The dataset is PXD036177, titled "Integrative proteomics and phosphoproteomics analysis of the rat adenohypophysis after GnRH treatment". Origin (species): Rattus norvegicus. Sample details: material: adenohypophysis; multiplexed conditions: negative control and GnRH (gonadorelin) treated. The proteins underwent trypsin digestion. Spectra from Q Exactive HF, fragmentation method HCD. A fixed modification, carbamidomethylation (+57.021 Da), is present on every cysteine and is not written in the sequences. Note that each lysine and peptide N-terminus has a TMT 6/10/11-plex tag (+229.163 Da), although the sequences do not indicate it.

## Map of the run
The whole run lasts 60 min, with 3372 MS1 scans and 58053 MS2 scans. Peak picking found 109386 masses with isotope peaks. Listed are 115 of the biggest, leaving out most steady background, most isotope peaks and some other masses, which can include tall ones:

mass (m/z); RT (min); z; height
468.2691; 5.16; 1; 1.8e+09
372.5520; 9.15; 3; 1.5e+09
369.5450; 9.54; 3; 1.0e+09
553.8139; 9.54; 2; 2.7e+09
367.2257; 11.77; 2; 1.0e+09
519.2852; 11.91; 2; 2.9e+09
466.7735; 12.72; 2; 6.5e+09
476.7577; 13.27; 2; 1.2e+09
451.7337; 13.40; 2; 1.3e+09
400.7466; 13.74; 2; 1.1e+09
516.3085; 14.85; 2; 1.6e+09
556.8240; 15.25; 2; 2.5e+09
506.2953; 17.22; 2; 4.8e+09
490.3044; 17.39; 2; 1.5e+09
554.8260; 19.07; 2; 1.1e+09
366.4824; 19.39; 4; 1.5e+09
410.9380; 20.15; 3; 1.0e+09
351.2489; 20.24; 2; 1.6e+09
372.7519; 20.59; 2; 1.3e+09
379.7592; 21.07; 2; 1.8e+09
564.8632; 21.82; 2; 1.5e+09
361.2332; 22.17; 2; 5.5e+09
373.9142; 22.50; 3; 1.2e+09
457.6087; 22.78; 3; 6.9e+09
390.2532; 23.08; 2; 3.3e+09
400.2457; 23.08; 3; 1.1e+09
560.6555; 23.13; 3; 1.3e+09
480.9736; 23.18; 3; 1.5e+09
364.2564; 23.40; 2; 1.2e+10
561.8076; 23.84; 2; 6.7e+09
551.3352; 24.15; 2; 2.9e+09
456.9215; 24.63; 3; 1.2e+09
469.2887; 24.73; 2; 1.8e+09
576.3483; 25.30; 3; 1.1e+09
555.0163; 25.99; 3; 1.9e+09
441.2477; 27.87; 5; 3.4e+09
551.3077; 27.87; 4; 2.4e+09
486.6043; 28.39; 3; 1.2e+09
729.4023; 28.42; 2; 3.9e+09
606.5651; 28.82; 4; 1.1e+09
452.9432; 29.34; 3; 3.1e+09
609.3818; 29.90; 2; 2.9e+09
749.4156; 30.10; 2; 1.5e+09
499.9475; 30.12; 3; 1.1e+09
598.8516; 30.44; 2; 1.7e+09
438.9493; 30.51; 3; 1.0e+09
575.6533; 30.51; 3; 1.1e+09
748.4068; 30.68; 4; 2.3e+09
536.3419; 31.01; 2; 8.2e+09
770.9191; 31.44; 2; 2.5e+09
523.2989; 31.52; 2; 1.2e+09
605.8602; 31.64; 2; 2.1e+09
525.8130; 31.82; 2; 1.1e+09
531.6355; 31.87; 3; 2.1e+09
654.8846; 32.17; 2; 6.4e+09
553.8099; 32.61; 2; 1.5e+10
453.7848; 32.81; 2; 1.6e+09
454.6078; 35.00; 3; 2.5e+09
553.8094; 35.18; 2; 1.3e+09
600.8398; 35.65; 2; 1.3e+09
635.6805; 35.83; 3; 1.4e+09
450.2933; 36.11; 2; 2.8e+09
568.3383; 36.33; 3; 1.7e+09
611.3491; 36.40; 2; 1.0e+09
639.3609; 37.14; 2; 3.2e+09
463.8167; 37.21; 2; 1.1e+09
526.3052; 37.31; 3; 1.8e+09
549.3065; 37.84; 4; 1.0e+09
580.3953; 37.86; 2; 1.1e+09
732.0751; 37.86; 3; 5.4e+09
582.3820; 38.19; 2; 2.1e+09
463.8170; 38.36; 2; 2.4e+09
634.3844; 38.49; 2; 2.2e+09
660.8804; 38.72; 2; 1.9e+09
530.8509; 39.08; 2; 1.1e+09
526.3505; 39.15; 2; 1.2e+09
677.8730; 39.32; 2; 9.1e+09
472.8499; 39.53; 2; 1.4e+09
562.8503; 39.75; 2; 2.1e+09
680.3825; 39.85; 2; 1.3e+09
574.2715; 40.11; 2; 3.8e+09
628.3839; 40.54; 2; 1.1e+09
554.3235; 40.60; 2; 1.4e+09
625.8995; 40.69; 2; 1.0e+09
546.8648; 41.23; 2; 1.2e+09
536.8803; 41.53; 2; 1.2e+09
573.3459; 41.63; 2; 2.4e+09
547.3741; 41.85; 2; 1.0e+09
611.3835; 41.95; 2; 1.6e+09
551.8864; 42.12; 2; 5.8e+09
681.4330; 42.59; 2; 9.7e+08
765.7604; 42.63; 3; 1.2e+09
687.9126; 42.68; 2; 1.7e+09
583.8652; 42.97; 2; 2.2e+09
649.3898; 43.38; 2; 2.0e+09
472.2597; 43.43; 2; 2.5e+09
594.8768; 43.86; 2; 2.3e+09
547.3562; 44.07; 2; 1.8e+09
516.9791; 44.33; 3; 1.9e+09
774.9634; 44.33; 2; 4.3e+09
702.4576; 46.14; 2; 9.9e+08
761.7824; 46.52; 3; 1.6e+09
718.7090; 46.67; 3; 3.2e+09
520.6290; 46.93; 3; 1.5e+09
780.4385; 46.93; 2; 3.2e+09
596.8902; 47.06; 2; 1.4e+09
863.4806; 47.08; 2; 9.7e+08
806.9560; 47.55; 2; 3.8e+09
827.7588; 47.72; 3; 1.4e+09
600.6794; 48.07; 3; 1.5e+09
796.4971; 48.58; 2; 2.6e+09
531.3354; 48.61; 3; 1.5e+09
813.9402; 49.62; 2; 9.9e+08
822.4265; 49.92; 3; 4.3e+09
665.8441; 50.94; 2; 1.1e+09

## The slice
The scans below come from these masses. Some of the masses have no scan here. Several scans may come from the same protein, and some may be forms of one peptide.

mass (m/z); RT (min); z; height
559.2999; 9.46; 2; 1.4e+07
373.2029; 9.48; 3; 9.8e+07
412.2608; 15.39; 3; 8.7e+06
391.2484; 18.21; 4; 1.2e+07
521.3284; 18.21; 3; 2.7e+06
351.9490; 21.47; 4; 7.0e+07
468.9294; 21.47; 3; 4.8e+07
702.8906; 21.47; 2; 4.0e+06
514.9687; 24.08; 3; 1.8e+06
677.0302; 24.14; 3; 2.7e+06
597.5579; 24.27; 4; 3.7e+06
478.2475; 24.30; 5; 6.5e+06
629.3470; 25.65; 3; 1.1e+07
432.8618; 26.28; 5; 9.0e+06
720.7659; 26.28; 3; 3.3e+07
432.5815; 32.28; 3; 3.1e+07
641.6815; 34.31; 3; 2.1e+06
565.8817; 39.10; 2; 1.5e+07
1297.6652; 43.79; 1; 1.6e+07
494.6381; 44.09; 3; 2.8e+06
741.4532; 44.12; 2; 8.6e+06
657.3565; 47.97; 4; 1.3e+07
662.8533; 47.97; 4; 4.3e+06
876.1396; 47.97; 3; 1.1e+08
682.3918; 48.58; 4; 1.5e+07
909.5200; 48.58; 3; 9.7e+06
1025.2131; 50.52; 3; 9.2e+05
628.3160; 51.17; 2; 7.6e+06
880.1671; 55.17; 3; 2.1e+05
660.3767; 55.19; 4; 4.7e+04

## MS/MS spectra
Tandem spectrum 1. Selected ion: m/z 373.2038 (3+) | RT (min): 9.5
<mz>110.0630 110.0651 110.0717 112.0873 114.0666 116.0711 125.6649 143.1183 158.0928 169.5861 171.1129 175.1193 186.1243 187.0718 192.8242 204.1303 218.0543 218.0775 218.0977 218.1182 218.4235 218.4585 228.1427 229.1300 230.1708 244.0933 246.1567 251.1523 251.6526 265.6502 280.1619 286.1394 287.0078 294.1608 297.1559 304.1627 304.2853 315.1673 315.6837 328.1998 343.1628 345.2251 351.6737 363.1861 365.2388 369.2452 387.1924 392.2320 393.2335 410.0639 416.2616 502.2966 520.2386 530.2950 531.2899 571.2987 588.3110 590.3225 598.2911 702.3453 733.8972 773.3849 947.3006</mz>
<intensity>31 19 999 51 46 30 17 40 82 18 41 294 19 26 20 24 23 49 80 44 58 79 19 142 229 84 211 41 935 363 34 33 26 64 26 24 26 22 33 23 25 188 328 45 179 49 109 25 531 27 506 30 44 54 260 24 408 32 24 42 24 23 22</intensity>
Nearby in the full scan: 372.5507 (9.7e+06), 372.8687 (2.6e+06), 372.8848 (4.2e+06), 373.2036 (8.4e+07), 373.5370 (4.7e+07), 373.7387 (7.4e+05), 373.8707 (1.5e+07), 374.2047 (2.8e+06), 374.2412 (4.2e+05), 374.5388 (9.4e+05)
Ions assigned:
- 110.07: imm. H
- 393.23: b_1
- 416.26: y_4
- 588.31: y_6
- 265.65: b_2 2+
- 351.67: b_4 2+
- 175.12: y_1
- 531.29: y_5
- 230.17: tag ion
- 246.16: y_2
- 345.23: y_3
- 365.24: a_1
- 229.13: y_2-NH3
- 387.19: b_5 2+
- 244.09: internal GDA
- 158.09: y_1-NH3
- 294.16: b_3 2+
- 530.30: b_2
- 112.09: imm. R-NH3
- 363.19: y_7 2+
- 702.35: b_4
- 171.11: internal AV
- 143.12: internal AV-CO
- 286.14: internal DAV
- 502.30: a_2
- 187.07: internal DA
- 343.16: internal GDAV
- 328.20: y_3-NH3
- 773.38: b_5
Candidates:
1) YHGDAVAR, probability 99%
Protein: Methylcrotonoyl-CoA carboxylase beta chain, mitochondrial (Mccc2, Q5XIT9)

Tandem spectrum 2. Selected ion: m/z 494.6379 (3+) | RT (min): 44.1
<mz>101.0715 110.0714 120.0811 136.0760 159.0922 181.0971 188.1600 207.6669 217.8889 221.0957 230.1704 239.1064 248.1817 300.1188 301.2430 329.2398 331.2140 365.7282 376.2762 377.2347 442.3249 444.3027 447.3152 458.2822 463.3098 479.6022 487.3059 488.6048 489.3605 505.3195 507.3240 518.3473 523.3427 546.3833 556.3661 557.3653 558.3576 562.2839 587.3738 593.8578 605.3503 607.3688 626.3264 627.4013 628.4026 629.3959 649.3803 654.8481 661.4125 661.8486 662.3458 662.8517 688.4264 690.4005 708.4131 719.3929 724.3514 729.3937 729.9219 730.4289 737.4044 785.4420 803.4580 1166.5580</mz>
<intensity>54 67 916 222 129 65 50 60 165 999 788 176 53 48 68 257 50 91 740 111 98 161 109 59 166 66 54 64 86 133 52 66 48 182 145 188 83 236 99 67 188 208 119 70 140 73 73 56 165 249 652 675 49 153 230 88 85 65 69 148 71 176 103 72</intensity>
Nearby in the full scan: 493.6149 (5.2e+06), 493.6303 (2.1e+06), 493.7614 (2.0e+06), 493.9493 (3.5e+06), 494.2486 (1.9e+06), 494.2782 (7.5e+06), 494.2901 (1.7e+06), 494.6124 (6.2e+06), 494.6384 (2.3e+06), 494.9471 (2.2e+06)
Ions assigned:
- 230.17: tag ion
- 376.28: y_1
- 708.41: b_4
- 136.08: imm. Y
- 607.37: b_3
- 546.38: y_3
- 661.41: y_4
- 444.30: b_2
- 690.40: b_4-H2O
- 489.36: y_2
- 331.21: b_1
Candidates:
1) TIYTIDGLK, probability 99%
Protein: Serine/threonine-protein kinase DCLK1 (Dclk1, A0A8I5ZWQ8)

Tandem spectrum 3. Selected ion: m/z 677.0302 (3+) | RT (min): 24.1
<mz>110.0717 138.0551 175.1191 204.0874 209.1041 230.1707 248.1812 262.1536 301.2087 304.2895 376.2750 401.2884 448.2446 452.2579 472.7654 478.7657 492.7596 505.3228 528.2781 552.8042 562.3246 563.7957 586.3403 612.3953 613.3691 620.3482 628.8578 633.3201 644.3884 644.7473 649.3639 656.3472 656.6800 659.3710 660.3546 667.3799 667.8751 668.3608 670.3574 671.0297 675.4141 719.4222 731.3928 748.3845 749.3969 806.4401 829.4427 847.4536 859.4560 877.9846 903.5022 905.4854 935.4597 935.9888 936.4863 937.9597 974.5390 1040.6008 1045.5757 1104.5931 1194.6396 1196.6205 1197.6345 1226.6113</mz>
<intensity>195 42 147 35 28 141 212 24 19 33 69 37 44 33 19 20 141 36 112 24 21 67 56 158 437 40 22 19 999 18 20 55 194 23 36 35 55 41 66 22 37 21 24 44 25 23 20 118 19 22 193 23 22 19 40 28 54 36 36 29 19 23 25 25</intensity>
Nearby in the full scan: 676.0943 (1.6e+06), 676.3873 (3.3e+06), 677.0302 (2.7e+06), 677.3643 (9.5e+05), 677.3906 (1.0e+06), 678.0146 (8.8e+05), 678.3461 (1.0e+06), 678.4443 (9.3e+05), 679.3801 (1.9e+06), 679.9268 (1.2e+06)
Ions assigned:
- 110.07: imm. H
- 903.50: y_6
- 230.17: tag ion
- 492.76: b_6 2+
- 847.45: b_5
- 528.28: b_7 2+
- 376.28: y_1
- 563.80: b_8 2+
- 974.54: y_7
- 748.38: b_4
- 448.24: b_1
- 620.35: y_3
- 1045.58: y_8
- 505.32: y_2
- 452.26: y_6 2+
- 806.44: y_5
- 671.03: prec-H2O 3+
- 719.42: y_4
- 478.77: y_7-H2O 2+
- 829.44: b_5-H2O
Candidates:
1) W[Dioxidation]QATVHAAPSVDEK, probability 90%
Protein: Mitochondrial ribosomal protein S30 (Mrps30, A0A8I6AUY4)

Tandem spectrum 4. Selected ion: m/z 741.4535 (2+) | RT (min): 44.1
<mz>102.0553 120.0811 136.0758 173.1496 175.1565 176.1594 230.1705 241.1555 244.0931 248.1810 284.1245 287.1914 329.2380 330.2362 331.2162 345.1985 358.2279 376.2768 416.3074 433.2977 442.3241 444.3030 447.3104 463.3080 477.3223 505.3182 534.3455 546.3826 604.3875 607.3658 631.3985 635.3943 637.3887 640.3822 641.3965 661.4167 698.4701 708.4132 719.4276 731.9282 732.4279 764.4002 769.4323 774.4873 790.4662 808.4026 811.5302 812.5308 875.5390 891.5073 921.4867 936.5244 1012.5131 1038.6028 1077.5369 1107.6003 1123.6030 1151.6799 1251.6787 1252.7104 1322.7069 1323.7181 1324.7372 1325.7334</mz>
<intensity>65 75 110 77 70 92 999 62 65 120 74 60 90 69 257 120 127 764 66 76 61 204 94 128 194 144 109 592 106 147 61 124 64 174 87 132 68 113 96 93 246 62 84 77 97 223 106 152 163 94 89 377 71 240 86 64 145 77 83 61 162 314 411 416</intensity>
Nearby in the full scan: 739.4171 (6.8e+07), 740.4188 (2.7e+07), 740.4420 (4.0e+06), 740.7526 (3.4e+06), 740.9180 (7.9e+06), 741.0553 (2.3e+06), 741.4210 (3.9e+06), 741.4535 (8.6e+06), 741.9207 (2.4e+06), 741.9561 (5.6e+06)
Same neutral mass as scan 2, in a different charge state and at about the same time. Shared peaks include that scan's b_1, b_2, b_3, b_4, y_1, y_3 and y_4.
Ions assigned:
- 230.17: tag ion
- 376.28: y_1
- 546.38: y_3
- 936.52: b_6
- 331.22: b_1
- 1038.60: y_7
- 444.30: b_2
- 875.54: y_6
- 607.37: b_3
- 661.42: y_4
- 708.41: b_4
- 136.08: imm. Y
- 1151.68: y_8
- 774.49: y_5
- 416.31: a_2
Candidates:
1) TIYTIDGLK, probability 99%
Protein: Serine/threonine-protein kinase DCLK1 (Dclk1, A0A8I5ZWQ8)

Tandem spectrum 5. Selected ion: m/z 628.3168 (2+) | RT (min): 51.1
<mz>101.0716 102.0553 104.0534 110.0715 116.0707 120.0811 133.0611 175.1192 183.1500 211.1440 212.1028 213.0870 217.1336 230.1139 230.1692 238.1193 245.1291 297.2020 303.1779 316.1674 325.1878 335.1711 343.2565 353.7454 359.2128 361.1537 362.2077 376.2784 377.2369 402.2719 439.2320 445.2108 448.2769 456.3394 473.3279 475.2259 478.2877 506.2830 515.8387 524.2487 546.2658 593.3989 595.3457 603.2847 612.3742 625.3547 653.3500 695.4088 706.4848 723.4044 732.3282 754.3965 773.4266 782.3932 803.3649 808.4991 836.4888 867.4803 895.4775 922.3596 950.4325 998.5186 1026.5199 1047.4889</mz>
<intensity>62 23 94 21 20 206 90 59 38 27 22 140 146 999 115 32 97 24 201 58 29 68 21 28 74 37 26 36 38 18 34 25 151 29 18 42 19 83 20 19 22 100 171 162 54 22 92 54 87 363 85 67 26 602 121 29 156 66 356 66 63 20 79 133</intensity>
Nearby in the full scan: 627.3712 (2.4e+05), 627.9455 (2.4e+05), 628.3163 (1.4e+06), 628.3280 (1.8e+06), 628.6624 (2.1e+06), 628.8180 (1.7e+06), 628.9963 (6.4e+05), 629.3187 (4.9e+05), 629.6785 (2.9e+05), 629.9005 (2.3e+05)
Ions assigned:
- 230.11: y_2
- 782.39: b_4
- 895.48: b_5
- 120.08: imm. F
- 603.28: y_5
- 213.09: y_2-NH3
- 230.17: tag ion
- 104.05: imm. M
- 653.35: b_3
- 133.06: y_1
- 506.28: b_2
- 1026.52: b_6
- 359.21: b_1
- 754.40: a_4
- 867.48: a_5
- 361.15: y_3
- 102.06: imm. E
- 625.35: a_3
- 212.10: y_2-H2O
- 998.52: a_6
- 478.29: a_2
Candidates:
1) EFFEIMPN, probability 99%
Protein: Propionyl-CoA carboxylase beta chain, mitochondrial (Pccb, P07633)

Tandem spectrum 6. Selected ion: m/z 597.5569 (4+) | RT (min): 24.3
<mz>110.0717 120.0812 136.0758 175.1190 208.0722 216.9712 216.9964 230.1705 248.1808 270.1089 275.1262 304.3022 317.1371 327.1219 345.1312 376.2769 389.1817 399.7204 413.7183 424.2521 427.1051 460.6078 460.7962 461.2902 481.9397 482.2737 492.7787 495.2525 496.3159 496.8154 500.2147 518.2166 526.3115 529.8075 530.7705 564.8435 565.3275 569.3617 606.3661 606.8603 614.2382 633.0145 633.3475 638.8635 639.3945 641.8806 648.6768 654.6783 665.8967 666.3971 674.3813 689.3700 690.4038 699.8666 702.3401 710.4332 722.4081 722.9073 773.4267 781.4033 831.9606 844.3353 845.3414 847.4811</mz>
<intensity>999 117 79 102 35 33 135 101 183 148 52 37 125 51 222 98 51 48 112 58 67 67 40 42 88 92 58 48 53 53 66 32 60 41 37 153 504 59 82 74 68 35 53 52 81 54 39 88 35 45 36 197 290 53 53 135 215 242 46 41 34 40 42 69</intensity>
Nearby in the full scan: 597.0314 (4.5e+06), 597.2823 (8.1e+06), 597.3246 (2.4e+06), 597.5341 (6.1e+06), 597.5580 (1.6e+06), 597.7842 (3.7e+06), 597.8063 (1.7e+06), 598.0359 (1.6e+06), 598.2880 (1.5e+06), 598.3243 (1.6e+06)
Ions assigned:
- 110.07: imm. H
- 689.37: b_5
- 710.43: y_6
- 413.72: b_6 2+
- 175.12: y_1
- 230.17: tag ion
- 639.39: y_5
- 136.08: imm. Y
- 847.48: y_7
- 526.31: y_4
- 424.25: y_7 2+
- 492.78: y_8 2+
- 699.87: y_12 2+
- 702.34: b_11 2+
- 495.25: b_7 2+
- 781.40: y_13 2+
- 530.77: b_8 2+
Candidates:
1) SGVTDHYALDDHHALHLTR, probability 99%
Protein: Methylcrotonoyl-CoA carboxylase beta chain, mitochondrial (Mccc2, Q5XIT9)

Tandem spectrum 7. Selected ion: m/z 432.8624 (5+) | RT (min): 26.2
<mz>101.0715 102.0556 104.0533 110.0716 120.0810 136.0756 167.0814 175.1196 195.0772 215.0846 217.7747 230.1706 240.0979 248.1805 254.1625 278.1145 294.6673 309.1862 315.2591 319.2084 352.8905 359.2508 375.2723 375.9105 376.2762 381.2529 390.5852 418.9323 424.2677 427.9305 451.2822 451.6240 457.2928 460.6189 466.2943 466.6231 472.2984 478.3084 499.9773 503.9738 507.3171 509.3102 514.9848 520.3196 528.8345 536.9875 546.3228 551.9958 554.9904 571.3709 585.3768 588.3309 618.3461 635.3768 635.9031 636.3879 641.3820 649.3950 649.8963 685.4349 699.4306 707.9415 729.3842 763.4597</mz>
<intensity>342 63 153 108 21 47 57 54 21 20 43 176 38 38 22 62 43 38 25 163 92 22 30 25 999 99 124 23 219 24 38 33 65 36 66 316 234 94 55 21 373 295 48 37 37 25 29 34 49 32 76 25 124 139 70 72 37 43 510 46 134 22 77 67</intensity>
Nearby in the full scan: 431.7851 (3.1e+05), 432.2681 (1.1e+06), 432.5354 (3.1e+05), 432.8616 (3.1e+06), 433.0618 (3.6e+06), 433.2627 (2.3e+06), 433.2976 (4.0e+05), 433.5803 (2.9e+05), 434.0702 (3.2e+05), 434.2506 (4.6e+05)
Ions assigned:
- 376.28: y_1
- 649.90: b_7 2+
- 507.32: y_2
- 101.07: imm. Q
- 466.62: b_8 3+
- 509.31: b_9 3+
- 230.17: tag ion
- 319.21: b_4 3+
- 104.05: imm. M
- 635.38: y_3
- 699.43: b_8 2+
- 618.35: y_3-NH3
- 390.59: b_6 3+
- 478.31: b_4 2+
- 352.89: b_5 3+
- 585.38: b_6 2+
- 763.46: b_9 2+
- 102.06: imm. E
- 520.32: b_5-NH3 2+
- 528.83: b_5 2+
- 641.38: b_7-NH3 2+
- 552.00: b_10 3+
- 254.16: y_2 2+
- 359.25: y_1-NH3
Candidates:
1) RKPDTIEVQQMK, probability 99%
Protein: Ezrin (Ezr, P31977) (or a close relative)

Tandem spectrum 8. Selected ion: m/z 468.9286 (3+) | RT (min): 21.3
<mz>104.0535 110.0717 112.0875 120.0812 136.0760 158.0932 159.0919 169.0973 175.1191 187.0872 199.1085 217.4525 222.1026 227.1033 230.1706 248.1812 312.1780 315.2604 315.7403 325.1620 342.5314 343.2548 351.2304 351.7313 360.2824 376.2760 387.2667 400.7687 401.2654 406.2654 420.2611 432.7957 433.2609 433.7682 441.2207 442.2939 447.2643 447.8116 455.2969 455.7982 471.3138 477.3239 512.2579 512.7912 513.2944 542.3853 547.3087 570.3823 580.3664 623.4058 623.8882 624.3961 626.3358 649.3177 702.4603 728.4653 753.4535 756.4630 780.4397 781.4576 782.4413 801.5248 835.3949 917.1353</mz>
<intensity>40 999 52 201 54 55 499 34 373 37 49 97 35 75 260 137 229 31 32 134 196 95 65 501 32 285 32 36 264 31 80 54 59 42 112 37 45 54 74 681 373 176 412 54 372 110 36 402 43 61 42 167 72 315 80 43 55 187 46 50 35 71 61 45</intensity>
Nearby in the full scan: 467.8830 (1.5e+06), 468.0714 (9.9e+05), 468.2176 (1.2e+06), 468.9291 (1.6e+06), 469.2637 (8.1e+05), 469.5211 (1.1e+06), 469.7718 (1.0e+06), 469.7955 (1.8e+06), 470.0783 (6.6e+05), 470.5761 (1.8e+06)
Ions assigned:
- 110.07: imm. H
- 159.09: imm. W
- 512.26: y_4
- 570.38: b_3
- 471.31: b_2
- 175.12: y_1
- 649.32: y_5
- 230.17: tag ion
- 312.18: y_2
- 756.46: b_4
- 325.16: y_5 2+
- 441.22: y_3
- 542.39: a_3
- 343.25: b_1
- 835.39: y_6
- 158.09: y_1-NH3
- 112.09: imm. R-NH3
- 447.26: b_5 2+
- 728.47: a_4
- 547.31: b_7 2+
- 315.26: a_1
Candidates:
1) IQVWHAEHR, probability 99%
Protein: Ezrin (Ezr, P31977)

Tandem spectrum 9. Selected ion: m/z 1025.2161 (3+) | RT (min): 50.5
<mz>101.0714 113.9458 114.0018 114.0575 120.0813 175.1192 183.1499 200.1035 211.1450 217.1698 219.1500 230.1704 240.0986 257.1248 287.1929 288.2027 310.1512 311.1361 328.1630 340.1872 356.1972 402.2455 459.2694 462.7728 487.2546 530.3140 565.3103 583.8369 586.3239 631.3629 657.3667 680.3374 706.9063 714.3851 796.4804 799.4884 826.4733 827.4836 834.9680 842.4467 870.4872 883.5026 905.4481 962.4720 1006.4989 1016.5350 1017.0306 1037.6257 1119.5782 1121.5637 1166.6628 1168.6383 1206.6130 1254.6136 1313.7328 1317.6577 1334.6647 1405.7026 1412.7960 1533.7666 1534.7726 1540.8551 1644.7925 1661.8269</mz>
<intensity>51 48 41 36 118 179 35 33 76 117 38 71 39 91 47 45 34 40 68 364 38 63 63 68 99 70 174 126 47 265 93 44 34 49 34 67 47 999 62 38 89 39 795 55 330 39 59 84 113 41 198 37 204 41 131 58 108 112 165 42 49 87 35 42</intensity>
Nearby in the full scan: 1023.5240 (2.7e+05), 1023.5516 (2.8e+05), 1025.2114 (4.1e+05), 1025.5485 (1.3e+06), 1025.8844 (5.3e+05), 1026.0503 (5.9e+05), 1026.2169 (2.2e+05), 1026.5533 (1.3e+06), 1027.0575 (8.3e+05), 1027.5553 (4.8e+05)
Ions assigned:
- 827.48: b_6
- 905.45: y_7
- 340.19: internal PLE
- 1006.50: y_8
- 631.36: b_4
- 1206.61: y_10
- 1166.66: b_9
- 175.12: y_1
- 565.31: y_4
- 1412.80: b_11
- 1313.73: b_10
- 120.08: imm. F
- 1119.58: y_9
- 1405.70: y_12
- 1334.66: y_11
- 487.25: internal PLEF
- 257.12: internal QQ
- 1540.86: b_12
- 1037.63: b_8
- 211.15: internal PL
- 230.17: tag ion
- 530.31: b_3
- 328.16: internal QQA
- 799.49: a_6
- 402.25: y_3
- 101.07: imm. Q
- 714.39: internal PLEFVQ
- 1534.77: y_13 M+1
- 586.32: internal PLEFV
- 288.20: y_2
- 680.34: y_5
- 1533.77: y_13
- 1661.83: y_14
- 183.15: internal PL-CO
- 1644.79: y_14-NH3
- 200.10: internal QA
Candidates:
1) TQATPVPLEFVQQAQSLTPQDYNLR, probability 99%
Protein: Protein PRRC1 (Prrc1, Q3T1I4)

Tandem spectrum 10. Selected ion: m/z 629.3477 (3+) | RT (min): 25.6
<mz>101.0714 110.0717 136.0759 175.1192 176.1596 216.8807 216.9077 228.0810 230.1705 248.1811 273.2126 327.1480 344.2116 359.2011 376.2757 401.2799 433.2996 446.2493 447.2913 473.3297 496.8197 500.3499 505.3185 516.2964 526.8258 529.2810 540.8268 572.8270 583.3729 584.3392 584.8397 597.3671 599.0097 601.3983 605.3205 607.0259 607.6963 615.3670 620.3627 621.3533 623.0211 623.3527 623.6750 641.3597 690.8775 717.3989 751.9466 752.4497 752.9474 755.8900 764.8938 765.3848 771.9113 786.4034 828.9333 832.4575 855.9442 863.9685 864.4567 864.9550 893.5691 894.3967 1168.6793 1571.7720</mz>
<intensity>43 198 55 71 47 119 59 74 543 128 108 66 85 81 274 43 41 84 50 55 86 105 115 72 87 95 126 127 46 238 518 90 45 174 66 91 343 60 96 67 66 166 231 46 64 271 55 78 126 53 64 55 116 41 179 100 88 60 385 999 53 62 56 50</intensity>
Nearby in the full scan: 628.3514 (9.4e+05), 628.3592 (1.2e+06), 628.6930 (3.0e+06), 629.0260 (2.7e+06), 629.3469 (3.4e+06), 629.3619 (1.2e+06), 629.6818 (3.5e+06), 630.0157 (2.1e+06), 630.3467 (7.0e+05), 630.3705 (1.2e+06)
Ions assigned:
- 230.17: tag ion
- 376.28: y_1
- 623.68: prec-NH3 3+
- 623.35: prec-H2O 3+
- 771.91: y_9 2+
- 496.82: y_4 2+
- 344.21: b_1
- 605.32: b_4
- 894.40: b_6
- 755.89: b_9 2+
- 893.57: y_3
- 447.29: y_3 2+
- 641.36: y_6 2+
Candidates:
1) NGGFCEVCKK, probability 99%
Protein: Prosaposin (Psap, P10960)

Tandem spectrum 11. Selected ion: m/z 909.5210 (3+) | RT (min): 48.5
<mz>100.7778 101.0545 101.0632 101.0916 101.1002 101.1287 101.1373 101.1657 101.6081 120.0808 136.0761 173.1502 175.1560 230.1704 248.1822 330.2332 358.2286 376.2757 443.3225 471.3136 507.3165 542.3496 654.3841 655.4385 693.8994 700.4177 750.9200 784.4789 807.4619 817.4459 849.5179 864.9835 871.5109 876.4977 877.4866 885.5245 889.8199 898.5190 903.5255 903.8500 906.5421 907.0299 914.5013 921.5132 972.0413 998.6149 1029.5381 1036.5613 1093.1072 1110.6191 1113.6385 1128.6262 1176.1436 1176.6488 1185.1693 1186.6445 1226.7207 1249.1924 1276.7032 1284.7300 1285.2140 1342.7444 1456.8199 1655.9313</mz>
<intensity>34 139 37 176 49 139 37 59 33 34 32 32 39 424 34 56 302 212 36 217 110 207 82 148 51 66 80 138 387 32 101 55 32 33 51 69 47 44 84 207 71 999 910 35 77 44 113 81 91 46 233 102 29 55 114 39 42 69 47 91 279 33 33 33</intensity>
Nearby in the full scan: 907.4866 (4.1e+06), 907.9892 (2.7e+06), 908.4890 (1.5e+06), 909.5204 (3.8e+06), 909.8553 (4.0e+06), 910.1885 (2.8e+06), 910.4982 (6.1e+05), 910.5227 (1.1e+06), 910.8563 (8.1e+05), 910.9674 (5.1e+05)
Ions assigned:
- 907.03: b_12 2+
- 914.50: y_5
- 230.17: tag ion
- 807.46: y_9 2+
- 358.23: b_1
- 1113.64: b_8
- 471.31: b_2
- 376.28: y_1
- 542.35: b_3
- 903.85: prec-NH3 3+
- 655.44: b_4
- 784.48: b_5
- 1185.17: y_16 2+
- 1029.54: y_6
- 507.32: y_2
- 1128.63: y_15 2+
- 849.52: b_11 2+
- 1093.11: y_14 2+
- 903.53: prec-H2O 3+
- 654.38: y_3
- 1036.56: y_13 2+
- 750.92: y_8 2+
- 972.04: y_12 2+
- 885.52: b_6
- 700.42: internal DINK
- 330.23: a_1
- 1176.65: y_16-NH3 2+
- 864.98: y_10 2+
- 693.90: y_7 2+
- 1110.62: b_15 2+
- 898.52: b_12-NH3 2+
- 998.61: b_7
- 1226.72: b_9
- 443.32: a_2
- 921.51: y_11 2+
- 120.08: imm. F
- 817.45: y_4
- 136.08: imm. Y
- 1176.14: b_16 2+
Candidates:
1) QLALETIDINKDPYFMK, probability 99%
Protein: Splicing factor 3A subunit 2 (Sf3a2, Q6AXT8)

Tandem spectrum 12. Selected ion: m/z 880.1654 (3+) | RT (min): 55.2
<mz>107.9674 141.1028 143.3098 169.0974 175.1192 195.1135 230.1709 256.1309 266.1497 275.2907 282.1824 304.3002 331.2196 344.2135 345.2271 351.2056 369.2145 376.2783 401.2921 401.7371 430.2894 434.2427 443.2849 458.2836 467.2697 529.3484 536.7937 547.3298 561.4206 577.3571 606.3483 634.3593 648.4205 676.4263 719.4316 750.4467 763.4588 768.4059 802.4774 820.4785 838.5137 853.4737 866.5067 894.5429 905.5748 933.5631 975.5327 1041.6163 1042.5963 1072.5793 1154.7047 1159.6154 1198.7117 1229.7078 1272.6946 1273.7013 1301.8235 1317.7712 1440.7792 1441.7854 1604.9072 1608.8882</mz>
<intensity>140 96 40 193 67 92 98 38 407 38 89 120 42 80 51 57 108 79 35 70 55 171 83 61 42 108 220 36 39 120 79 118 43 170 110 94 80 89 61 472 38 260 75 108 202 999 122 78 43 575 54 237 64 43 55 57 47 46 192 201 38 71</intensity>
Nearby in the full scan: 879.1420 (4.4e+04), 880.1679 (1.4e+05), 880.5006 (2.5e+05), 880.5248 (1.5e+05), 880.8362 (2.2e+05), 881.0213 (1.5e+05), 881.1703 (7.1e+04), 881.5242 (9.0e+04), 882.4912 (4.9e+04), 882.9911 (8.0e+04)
Ions assigned:
- 933.56: b_7
- 1072.58: y_10
- 820.48: b_6
- 266.15: internal PPA
- 853.47: y_17 2+
- 1159.62: y_11
- 536.79: y_10 2+
- 905.57: a_7
- 1441.79: y_14 M+1
- 169.10: internal PA
- 1440.78: y_14
- 434.24: internal PPAPA
- 676.43: b_4
- 975.53: y_9
- 577.36: b_3
- 529.35: y_5
- 369.21: internal PALS
- 230.17: tag ion
- 141.10: internal PA-CO
- 195.11: internal PP
- 282.18: internal PAL
- 763.46: b_5
- 1608.89: y_16
- 175.12: y_1
- 1198.71: b_10
- 802.48: b_6-H2O
- 1273.70: y_12 M+1
- 430.29: b_2
- 1272.69: y_12
- 345.23: y_3
- 331.22: b_1
- 547.33: internal PPAPAL
Candidates:
1) TVFVSGLPPAPALSPPSFDLAGLR, probability 99%
Protein: Mitochondrial ribosomal protein S30 (Mrps30, A0A8I6AUY4)

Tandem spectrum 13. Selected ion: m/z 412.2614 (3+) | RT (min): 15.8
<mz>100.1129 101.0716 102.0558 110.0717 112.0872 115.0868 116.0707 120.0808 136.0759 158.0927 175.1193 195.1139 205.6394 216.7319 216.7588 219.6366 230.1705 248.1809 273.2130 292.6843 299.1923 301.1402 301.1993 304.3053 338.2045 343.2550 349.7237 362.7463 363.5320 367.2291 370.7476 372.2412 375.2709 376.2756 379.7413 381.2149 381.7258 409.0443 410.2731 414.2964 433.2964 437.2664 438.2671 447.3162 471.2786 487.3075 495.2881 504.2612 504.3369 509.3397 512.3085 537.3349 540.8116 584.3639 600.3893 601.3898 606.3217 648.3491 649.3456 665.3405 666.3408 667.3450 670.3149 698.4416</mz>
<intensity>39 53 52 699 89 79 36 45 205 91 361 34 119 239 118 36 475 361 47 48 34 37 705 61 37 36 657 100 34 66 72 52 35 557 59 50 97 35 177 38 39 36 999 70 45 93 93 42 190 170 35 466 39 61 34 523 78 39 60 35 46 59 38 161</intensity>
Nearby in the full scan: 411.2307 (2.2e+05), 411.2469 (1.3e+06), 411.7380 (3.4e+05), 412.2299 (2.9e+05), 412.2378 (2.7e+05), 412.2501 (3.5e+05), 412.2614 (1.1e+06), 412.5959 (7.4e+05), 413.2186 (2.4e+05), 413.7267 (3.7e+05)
Ions assigned:
- 438.27: b_2
- 301.20: y_3 2+
- 110.07: imm. H
- 349.72: y_4 2+
- 376.28: y_1
- 601.39: y_3
- 230.17: tag ion
- 537.33: b_3
- 504.34: y_2
- 410.27: a_2
- 509.34: a_3
- 698.44: y_4
- 487.31: y_2-NH3
- 584.36: y_3-NH3
- 101.07: imm. Q
- 292.68: y_3-NH3 2+
- 273.21: a_1
- 219.64: b_2 2+
- 195.11: internal PP
Candidates:
1) AHVPPQK, probability 98%
Protein: Prosaposin (Psap, P10960)

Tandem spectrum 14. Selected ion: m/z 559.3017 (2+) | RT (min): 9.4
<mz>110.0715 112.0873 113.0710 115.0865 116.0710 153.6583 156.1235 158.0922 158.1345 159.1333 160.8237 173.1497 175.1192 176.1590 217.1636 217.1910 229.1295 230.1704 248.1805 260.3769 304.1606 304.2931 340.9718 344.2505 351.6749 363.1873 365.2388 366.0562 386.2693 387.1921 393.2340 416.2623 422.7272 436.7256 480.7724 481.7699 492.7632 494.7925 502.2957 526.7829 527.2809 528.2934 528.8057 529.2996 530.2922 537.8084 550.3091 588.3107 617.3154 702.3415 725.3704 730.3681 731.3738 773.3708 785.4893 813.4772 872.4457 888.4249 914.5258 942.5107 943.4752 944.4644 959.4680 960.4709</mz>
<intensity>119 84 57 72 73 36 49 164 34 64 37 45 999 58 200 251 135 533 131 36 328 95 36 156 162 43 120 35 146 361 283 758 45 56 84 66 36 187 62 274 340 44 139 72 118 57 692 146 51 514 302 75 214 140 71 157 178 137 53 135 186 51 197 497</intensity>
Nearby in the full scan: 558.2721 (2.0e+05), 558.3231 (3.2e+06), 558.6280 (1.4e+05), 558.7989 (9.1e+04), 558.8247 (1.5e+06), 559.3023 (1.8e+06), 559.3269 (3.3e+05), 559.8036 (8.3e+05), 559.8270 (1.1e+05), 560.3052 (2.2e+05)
The same neutral mass as scan 1, in a different charge state and at about the same time. The peaks in common include that scan's b_4, b_4 2+, b_5, b_5 2+, y_1, y_4, y_6 and y_7 2+.
Ions assigned:
- 175.12: y_1
- 416.26: y_4
- 230.17: tag ion
- 702.34: b_4
- 387.19: b_5 2+
- 725.37: y_7
- 393.23: b_1
- 943.48: b_7
- 872.45: b_6
- 158.09: y_1-NH3
- 351.67: b_4 2+
- 588.31: y_6
- 773.37: b_5
- 229.13: y_2-NH3
- 365.24: a_1
- 110.07: imm. H
- 530.29: b_2
- 112.09: imm. R-NH3
- 502.30: a_2
- 436.73: b_6 2+
- 363.19: y_7 2+
Candidates:
1) YHGDAVAR, probability 95%
Protein: Methylcrotonoyl-CoA carboxylase beta chain, mitochondrial (Mccc2, Q5XIT9)

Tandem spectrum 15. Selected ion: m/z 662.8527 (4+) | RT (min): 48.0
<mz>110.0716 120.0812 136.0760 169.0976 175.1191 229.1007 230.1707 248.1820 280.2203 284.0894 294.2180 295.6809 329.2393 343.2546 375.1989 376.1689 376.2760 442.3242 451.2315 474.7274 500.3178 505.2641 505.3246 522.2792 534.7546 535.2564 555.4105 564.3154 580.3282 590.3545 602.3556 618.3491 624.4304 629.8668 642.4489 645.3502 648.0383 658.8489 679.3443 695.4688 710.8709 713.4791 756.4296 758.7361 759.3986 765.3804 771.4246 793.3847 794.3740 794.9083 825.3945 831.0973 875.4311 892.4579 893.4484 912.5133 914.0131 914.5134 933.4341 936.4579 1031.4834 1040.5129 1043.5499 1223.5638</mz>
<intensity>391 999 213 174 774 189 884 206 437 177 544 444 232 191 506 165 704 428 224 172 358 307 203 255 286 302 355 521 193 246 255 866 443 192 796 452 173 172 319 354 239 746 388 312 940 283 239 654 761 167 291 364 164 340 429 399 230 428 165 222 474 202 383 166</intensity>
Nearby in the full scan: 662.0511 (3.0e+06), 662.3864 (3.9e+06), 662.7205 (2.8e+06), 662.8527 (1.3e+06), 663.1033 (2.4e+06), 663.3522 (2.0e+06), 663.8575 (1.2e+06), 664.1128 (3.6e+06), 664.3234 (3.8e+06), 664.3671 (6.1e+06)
Ions assigned: -
Candidates: no peptide assigned

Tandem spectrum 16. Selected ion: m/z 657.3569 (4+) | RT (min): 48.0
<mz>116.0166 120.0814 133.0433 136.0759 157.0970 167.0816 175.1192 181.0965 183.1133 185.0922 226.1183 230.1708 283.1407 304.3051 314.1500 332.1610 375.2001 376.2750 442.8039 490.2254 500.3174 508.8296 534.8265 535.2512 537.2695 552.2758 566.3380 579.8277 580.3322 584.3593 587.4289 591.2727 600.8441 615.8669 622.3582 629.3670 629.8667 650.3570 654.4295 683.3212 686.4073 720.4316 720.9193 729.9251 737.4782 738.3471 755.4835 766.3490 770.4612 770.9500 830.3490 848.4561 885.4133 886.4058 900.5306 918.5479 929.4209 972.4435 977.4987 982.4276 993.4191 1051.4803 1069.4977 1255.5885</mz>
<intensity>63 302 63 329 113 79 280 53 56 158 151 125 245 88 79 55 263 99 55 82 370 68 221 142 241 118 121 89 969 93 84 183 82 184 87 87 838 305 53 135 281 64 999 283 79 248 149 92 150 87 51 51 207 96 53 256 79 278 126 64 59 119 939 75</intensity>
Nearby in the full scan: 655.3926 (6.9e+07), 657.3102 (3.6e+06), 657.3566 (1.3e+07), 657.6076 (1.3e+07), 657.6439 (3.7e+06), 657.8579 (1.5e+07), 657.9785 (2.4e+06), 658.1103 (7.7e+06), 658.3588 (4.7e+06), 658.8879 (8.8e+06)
Ions assigned:
- 720.92: b_9-H2O 2+
- 580.33: b_6 2+
- 1069.50: y_9
- 629.87: b_7 2+
- 500.32: b_5 2+
- 120.08: imm. F
- 729.93: b_9 2+
- 686.41: b_8 2+
- 175.12: y_1
- 972.44: y_8
- 375.20: y_3
- 738.35: y_6
- 885.41: y_7
- 591.27: y_5
- 185.09: internal PS
- 770.46: b_10-H2O 2+
- 535.25: y_9 2+
- 230.17: tag ion
- 1051.48: y_9-H2O
- 157.10: internal PS-CO
- 770.95: b_10-NH3 2+
- 587.43: b_1
- 490.23: y_4
- 167.08: internal PS-H2O
- 314.15: internal PSF-H2O
- 1255.59: y_11
- 133.04: imm. C(cam)
- 332.16: internal PSF
- 442.80: b_4 2+
Candidates:
1) KPVTDCVISVPSFFTDAER, probability 99%
Protein: Heat shock protein 105 kDa (Hsph1, Q66HA8)

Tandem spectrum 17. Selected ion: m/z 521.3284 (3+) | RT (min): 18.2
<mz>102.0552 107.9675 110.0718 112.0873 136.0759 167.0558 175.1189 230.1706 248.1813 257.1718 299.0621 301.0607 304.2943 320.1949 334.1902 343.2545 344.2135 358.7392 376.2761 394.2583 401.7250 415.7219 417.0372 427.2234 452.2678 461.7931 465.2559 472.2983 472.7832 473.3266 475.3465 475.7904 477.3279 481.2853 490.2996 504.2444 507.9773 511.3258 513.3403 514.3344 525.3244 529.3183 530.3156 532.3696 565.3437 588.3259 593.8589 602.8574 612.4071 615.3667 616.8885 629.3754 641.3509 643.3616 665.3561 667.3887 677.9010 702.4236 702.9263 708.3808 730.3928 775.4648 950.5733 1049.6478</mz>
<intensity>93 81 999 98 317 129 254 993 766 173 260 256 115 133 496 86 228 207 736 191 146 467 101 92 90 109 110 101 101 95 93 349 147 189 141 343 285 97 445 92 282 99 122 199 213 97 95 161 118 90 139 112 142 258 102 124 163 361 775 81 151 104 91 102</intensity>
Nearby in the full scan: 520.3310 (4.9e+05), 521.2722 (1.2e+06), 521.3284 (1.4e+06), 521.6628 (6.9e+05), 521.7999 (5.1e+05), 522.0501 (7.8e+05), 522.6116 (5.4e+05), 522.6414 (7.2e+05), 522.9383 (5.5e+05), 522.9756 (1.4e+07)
Ions assigned:
- 110.07: imm. H
- 230.17: tag ion
- 376.28: y_1
- 513.34: y_2
- 475.79: b_4 2+
- 136.08: imm. Y
- 525.32: b_5 2+
- 358.74: b_2 2+
- 394.26: b_3 2+
- 257.17: y_2 2+
- 612.41: y_3
- 775.46: y_4
- 1049.65: b_5
- 593.86: b_6 2+
- 102.06: imm. E
- 950.57: b_4
Candidates:
1) KEAYVHK, probability 99%
Protein: Protein mago nashi homolog (Magoh, Q27W02)

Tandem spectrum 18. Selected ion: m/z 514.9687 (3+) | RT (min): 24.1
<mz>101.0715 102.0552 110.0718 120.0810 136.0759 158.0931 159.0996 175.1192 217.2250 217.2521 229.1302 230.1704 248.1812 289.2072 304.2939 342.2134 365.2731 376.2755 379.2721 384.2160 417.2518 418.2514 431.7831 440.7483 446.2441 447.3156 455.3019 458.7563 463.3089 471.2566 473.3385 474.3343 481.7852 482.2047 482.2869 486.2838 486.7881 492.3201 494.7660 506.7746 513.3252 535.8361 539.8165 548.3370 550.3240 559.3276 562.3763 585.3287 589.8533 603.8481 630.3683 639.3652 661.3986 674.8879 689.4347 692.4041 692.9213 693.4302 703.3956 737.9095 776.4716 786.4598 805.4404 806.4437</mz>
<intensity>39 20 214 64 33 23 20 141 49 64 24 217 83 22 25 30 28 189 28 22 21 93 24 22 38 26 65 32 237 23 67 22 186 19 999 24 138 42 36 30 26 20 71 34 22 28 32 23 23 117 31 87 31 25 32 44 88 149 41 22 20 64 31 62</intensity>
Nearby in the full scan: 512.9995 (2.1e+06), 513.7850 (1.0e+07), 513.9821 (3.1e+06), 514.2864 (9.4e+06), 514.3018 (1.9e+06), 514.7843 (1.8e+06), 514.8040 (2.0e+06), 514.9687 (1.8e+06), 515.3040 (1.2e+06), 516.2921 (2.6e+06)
Ions assigned:
- 230.17: tag ion
- 110.07: imm. H
- 376.28: y_1
- 689.43: y_4
- 630.37: b_4
- 559.33: b_3
- 447.32: y_2
- 384.22: b_5 2+
- 102.06: imm. E
- 776.47: y_5
Candidates:
1) ISEAHSELAK, probability 90%
Protein: E3 ubiquitin-protein ligase TRIM23 (Trim23, P36407)

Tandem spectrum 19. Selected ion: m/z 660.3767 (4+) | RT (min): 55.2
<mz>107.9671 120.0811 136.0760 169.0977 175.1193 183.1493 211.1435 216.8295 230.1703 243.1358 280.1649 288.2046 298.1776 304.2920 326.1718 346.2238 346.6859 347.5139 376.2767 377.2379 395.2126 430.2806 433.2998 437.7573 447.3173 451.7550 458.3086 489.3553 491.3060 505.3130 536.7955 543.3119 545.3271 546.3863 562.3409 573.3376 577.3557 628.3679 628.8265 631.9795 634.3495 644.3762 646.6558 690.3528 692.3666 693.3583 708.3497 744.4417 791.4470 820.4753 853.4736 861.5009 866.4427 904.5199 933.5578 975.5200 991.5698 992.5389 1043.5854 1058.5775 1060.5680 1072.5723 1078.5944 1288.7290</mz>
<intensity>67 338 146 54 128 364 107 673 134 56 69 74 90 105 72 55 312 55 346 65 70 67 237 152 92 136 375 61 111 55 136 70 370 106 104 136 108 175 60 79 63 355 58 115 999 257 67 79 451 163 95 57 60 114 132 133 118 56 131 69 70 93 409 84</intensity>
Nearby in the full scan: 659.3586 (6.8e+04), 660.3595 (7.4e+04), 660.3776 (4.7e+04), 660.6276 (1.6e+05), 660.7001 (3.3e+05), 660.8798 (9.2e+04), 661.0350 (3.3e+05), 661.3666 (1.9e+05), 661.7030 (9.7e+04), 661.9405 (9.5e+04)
Same neutral mass as scan 12, in a different charge state and at about the same time. Recurring here: scan 12's b_3, b_6, b_7, y_1, y_9, y_10, y_10 2+ and y_17 2+.
Ions assigned:
- 791.45: y_7
- 644.38: y_6
- 120.08: imm. F
- 820.48: b_6
- 536.80: y_10 2+
- 230.17: tag ion
- 975.52: y_9
- 933.56: b_7
- 175.12: y_1
- 577.36: b_3
- 853.47: y_17 2+
- 1072.57: y_10
- 298.18: internal LSP
- 288.20: y_2
- 280.16: internal LSP-H2O
- 430.28: b_2
Candidates:
1) TVFVSGLPPAPALSPPSFDLAGLR, probability 90%
Protein: Mitochondrial ribosomal protein S30 (Mrps30, A0A8I6AUY4)

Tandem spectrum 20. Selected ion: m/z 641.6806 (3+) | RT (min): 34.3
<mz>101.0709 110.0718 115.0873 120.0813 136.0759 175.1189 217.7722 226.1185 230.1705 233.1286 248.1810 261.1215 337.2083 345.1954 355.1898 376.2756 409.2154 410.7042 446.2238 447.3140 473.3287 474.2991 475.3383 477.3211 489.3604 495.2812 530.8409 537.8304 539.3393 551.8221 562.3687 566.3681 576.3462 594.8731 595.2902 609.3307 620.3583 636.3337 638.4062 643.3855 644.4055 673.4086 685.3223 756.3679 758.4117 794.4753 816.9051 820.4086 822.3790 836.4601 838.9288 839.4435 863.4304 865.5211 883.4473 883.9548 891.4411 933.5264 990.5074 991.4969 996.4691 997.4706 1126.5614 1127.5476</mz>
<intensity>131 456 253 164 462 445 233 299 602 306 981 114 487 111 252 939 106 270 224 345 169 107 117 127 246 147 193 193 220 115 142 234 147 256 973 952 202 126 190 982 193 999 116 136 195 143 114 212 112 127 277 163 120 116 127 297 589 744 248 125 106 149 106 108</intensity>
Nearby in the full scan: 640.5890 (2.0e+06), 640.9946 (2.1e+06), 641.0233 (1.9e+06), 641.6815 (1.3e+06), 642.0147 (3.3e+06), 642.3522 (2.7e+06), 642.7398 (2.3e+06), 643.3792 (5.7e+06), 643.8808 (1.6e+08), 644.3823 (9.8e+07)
Ions assigned:
- 673.41: y_4
- 595.29: b_3
- 376.28: y_1
- 933.53: y_6
- 230.17: tag ion
- 891.44: b_6
- 337.21: y_4 2+
- 136.08: imm. Y
- 447.31: y_2
- 990.51: b_7
- 820.41: b_5
- 101.07: imm. Q
- 836.46: y_5
Candidates:
1) YSDPQAVPYPEAK, probability 99%
Protein: Heat shock protein 105 kDa (Hsph1, Q66HA8)

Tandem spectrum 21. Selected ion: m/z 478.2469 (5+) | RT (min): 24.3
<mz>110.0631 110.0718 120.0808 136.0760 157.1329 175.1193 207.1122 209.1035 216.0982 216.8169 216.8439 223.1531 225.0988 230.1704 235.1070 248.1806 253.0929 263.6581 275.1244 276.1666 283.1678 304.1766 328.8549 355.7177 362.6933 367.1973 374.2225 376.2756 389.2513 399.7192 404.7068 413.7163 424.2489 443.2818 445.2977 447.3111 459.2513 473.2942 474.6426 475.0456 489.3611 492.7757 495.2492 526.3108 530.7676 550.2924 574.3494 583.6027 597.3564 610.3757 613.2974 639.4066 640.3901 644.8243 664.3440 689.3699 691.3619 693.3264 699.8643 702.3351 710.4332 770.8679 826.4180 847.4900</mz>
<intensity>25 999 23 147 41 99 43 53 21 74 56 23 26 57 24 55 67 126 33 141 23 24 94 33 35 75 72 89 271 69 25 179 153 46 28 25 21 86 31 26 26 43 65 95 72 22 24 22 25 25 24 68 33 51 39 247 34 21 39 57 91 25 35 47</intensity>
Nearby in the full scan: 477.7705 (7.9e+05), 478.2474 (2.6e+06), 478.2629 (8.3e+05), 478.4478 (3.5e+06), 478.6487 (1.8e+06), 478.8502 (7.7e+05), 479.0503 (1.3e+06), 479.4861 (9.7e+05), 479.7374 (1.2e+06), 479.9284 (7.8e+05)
Same neutral mass as scan 6, at another charge and at about the same time. The peaks in common include scan 6's b_11 2+, y_1, y_4, y_6, y_7, y_7 2+, y_8 2+ and y_12 2+.
Ions assigned:
- 110.07: imm. H
- 389.25: y_3
- 689.37: b_5
- 413.72: b_6 2+
- 424.25: y_7 2+
- 136.08: imm. Y
- 276.17: y_2
- 263.66: y_4 2+
- 175.12: y_1
- 526.31: y_4
- 328.85: y_8 3+
- 710.43: y_6
- 473.29: b_3
- 367.20: y_9 3+
- 374.22: b_2
- 530.77: b_8 2+
- 253.09: internal DH
- 495.25: b_7 2+
- 702.34: b_11 2+
- 230.17: tag ion
- 209.10: internal HA
- 644.82: b_10 2+
- 847.49: y_7
- 207.11: internal YA-CO
- 492.78: y_8 2+
- 699.86: y_12 2+
- 664.34: y_11 2+
- 826.42: b_6
- 691.36: y_12-NH3 2+
- 275.12: internal HH
- 355.72: y_6 2+
- 474.64: prec-H2O 5+
- 445.30: a_3
- 225.10: internal DH-CO
- 770.87: b_12 2+
- 404.71: b_6-H2O 2+
- 235.11: internal YA
- 283.17: y_7 3+
- 550.29: y_9 2+
- 693.33: b_11-H2O 2+
Candidates:
1) SGVTDHYALDDHHALHLTR, probability 99%
Protein: Methylcrotonoyl-CoA carboxylase beta chain, mitochondrial (Mccc2, Q5XIT9)

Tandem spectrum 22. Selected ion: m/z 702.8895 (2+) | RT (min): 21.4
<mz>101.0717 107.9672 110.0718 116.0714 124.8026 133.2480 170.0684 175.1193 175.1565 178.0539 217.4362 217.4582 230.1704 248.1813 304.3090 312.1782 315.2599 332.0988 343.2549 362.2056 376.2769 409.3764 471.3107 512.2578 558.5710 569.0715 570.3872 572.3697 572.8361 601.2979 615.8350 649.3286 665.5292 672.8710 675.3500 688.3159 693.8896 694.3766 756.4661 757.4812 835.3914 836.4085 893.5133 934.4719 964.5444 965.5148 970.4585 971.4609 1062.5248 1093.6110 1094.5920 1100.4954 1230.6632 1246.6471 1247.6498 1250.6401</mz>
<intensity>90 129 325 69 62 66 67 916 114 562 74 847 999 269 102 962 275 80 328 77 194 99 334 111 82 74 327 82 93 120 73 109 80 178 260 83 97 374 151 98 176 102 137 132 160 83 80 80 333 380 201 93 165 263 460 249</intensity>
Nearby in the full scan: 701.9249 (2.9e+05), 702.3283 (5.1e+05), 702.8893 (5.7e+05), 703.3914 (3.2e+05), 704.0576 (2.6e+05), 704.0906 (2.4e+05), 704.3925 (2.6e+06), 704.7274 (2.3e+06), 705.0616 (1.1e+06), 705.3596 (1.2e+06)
Same neutral mass as scan 8, in a different charge state and at about the same time. Shared peaks include that scan's b_2, b_3, b_4, y_1, y_2, y_4, y_5 and y_6.
Ions assigned:
- 230.17: tag ion
- 312.18: y_2
- 175.12: y_1
- 1093.61: b_7
- 694.38: prec-NH3 2+
- 471.31: b_2
- 1062.52: y_8
- 343.25: b_1
- 570.39: b_3
- 110.07: imm. H
- 315.26: a_1
- 835.39: y_6
- 1230.66: b_8
- 964.54: b_6
- 756.47: b_4
- 893.51: b_5
- 934.47: y_7
- 512.26: y_4
- 649.33: y_5
- 693.89: prec-H2O 2+
- 101.07: imm. Q
- 615.84: b_8 2+
Candidates:
1) IQVWHAEHR, probability 99%
Protein: Ezrin (Ezr, P31977)

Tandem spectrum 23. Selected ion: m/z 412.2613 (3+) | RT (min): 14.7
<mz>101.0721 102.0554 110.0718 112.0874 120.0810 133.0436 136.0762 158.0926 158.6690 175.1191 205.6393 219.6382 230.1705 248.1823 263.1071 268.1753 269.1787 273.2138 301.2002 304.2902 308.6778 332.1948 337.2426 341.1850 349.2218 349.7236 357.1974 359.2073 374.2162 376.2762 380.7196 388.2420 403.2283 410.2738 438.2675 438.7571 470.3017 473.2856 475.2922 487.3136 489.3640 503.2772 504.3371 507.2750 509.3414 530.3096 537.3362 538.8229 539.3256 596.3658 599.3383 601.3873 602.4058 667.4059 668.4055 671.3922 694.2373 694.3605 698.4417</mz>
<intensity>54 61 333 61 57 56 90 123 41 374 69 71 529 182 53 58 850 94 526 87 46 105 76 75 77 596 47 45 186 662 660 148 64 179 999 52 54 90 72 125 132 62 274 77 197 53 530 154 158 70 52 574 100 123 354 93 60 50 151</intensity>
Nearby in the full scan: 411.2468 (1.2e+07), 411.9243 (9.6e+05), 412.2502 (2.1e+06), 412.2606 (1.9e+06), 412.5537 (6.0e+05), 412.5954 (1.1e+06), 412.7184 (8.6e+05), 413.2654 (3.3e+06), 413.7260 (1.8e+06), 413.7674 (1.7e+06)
The same precursor as scan 13. The peaks in common include scan 13's b_2 2+, b_3, y_1, y_2, y_3, y_3 2+, y_4 and y_4 2+.
Ions assigned:
- 438.27: b_2
- 376.28: y_1
- 349.72: y_4 2+
- 601.39: y_3
- 537.34: b_3
- 230.17: tag ion
- 301.20: y_3 2+
- 110.07: imm. H
- 504.34: y_2
- 509.34: a_3
- 410.27: a_2
- 698.44: y_4
- 487.31: y_2-NH3
- 273.21: a_1
- 219.64: b_2 2+
- 101.07: imm. Q
Candidates:
1) AHVPPQK, probability 99%
Protein: Prosaposin (Psap, P10960)

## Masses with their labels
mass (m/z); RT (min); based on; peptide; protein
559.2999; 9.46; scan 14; YHGDAVAR; Mccc2
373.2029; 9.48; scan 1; YHGDAVAR; Mccc2
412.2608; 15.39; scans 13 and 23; AHVPPQK; Psap
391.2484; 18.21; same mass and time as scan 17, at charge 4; KEAYVHK; Magoh
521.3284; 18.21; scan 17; KEAYVHK; Magoh
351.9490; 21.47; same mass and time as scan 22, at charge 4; IQVWHAEHR; Ezr
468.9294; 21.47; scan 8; IQVWHAEHR; Ezr
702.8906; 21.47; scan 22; IQVWHAEHR; Ezr
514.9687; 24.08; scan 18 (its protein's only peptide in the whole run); ISEAHSELAK; Trim23 (rests on one peptide)
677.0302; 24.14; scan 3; W[Dioxidation]QATVHAAPSVDEK; Mrps30
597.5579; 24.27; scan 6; SGVTDHYALDDHHALHLTR; Mccc2
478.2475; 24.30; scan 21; SGVTDHYALDDHHALHLTR; Mccc2
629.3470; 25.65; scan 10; NGGFCEVCKK; Psap
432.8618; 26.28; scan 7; RKPDTIEVQQMK; Ezr (or a close relative)
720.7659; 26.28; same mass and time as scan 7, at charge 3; RKPDTIEVQQMK; Ezr (or a close relative)
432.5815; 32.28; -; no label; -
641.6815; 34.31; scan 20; YSDPQAVPYPEAK; Hsph1
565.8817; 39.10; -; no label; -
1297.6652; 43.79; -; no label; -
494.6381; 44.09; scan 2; TIYTIDGLK; Dclk1
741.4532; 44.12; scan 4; TIYTIDGLK; Dclk1
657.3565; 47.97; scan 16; KPVTDCVISVPSFFTDAER; Hsph1
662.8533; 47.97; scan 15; no label; -
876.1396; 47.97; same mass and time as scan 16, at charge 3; KPVTDCVISVPSFFTDAER; Hsph1
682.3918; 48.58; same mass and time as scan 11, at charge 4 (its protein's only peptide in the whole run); QLALETIDINKDPYFMK; Sf3a2 (rests on one peptide)
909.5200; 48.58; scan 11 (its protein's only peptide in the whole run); QLALETIDINKDPYFMK; Sf3a2 (rests on one peptide)
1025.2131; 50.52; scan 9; TQATPVPLEFVQQAQSLTPQDYNLR; Prrc1
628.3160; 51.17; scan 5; EFFEIMPN; Pccb
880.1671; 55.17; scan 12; TVFVSGLPPAPALSPPSFDLAGLR; Mrps30
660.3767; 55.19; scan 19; TVFVSGLPPAPALSPPSFDLAGLR; Mrps30

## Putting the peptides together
- Scans 1, 6, 14 and 21: 2 peptides of Methylcrotonoyl-CoA carboxylase beta chain, mitochondrial (Mccc2, Q5XIT9). These scans cover residues 23-30 and 270-288 of its 563 residues.
- Scans 3, 12 and 19: 2 peptides of Mitochondrial ribosomal protein S30 (Mrps30, A0A8I6AUY4). These scans cover residues 66-79 and 112-135 of its 467 residues.
- Scans 7, 8 and 22: 2 peptides of Ezrin (Ezr, P31977). These scans cover residues 172-180 and 295-306 of its 586 residues. 1 of the peptides could also come from a close relative.
- Scans 10, 13 and 23: 2 peptides of Prosaposin (Psap, P10960). These scans cover residues 428-444 of its 554 residues.
- Scans 16 and 20: 2 peptides of Heat shock protein 105 kDa (Hsph1, Q66HA8). These scans cover residues 135-153 and 446-458 of its 858 residues.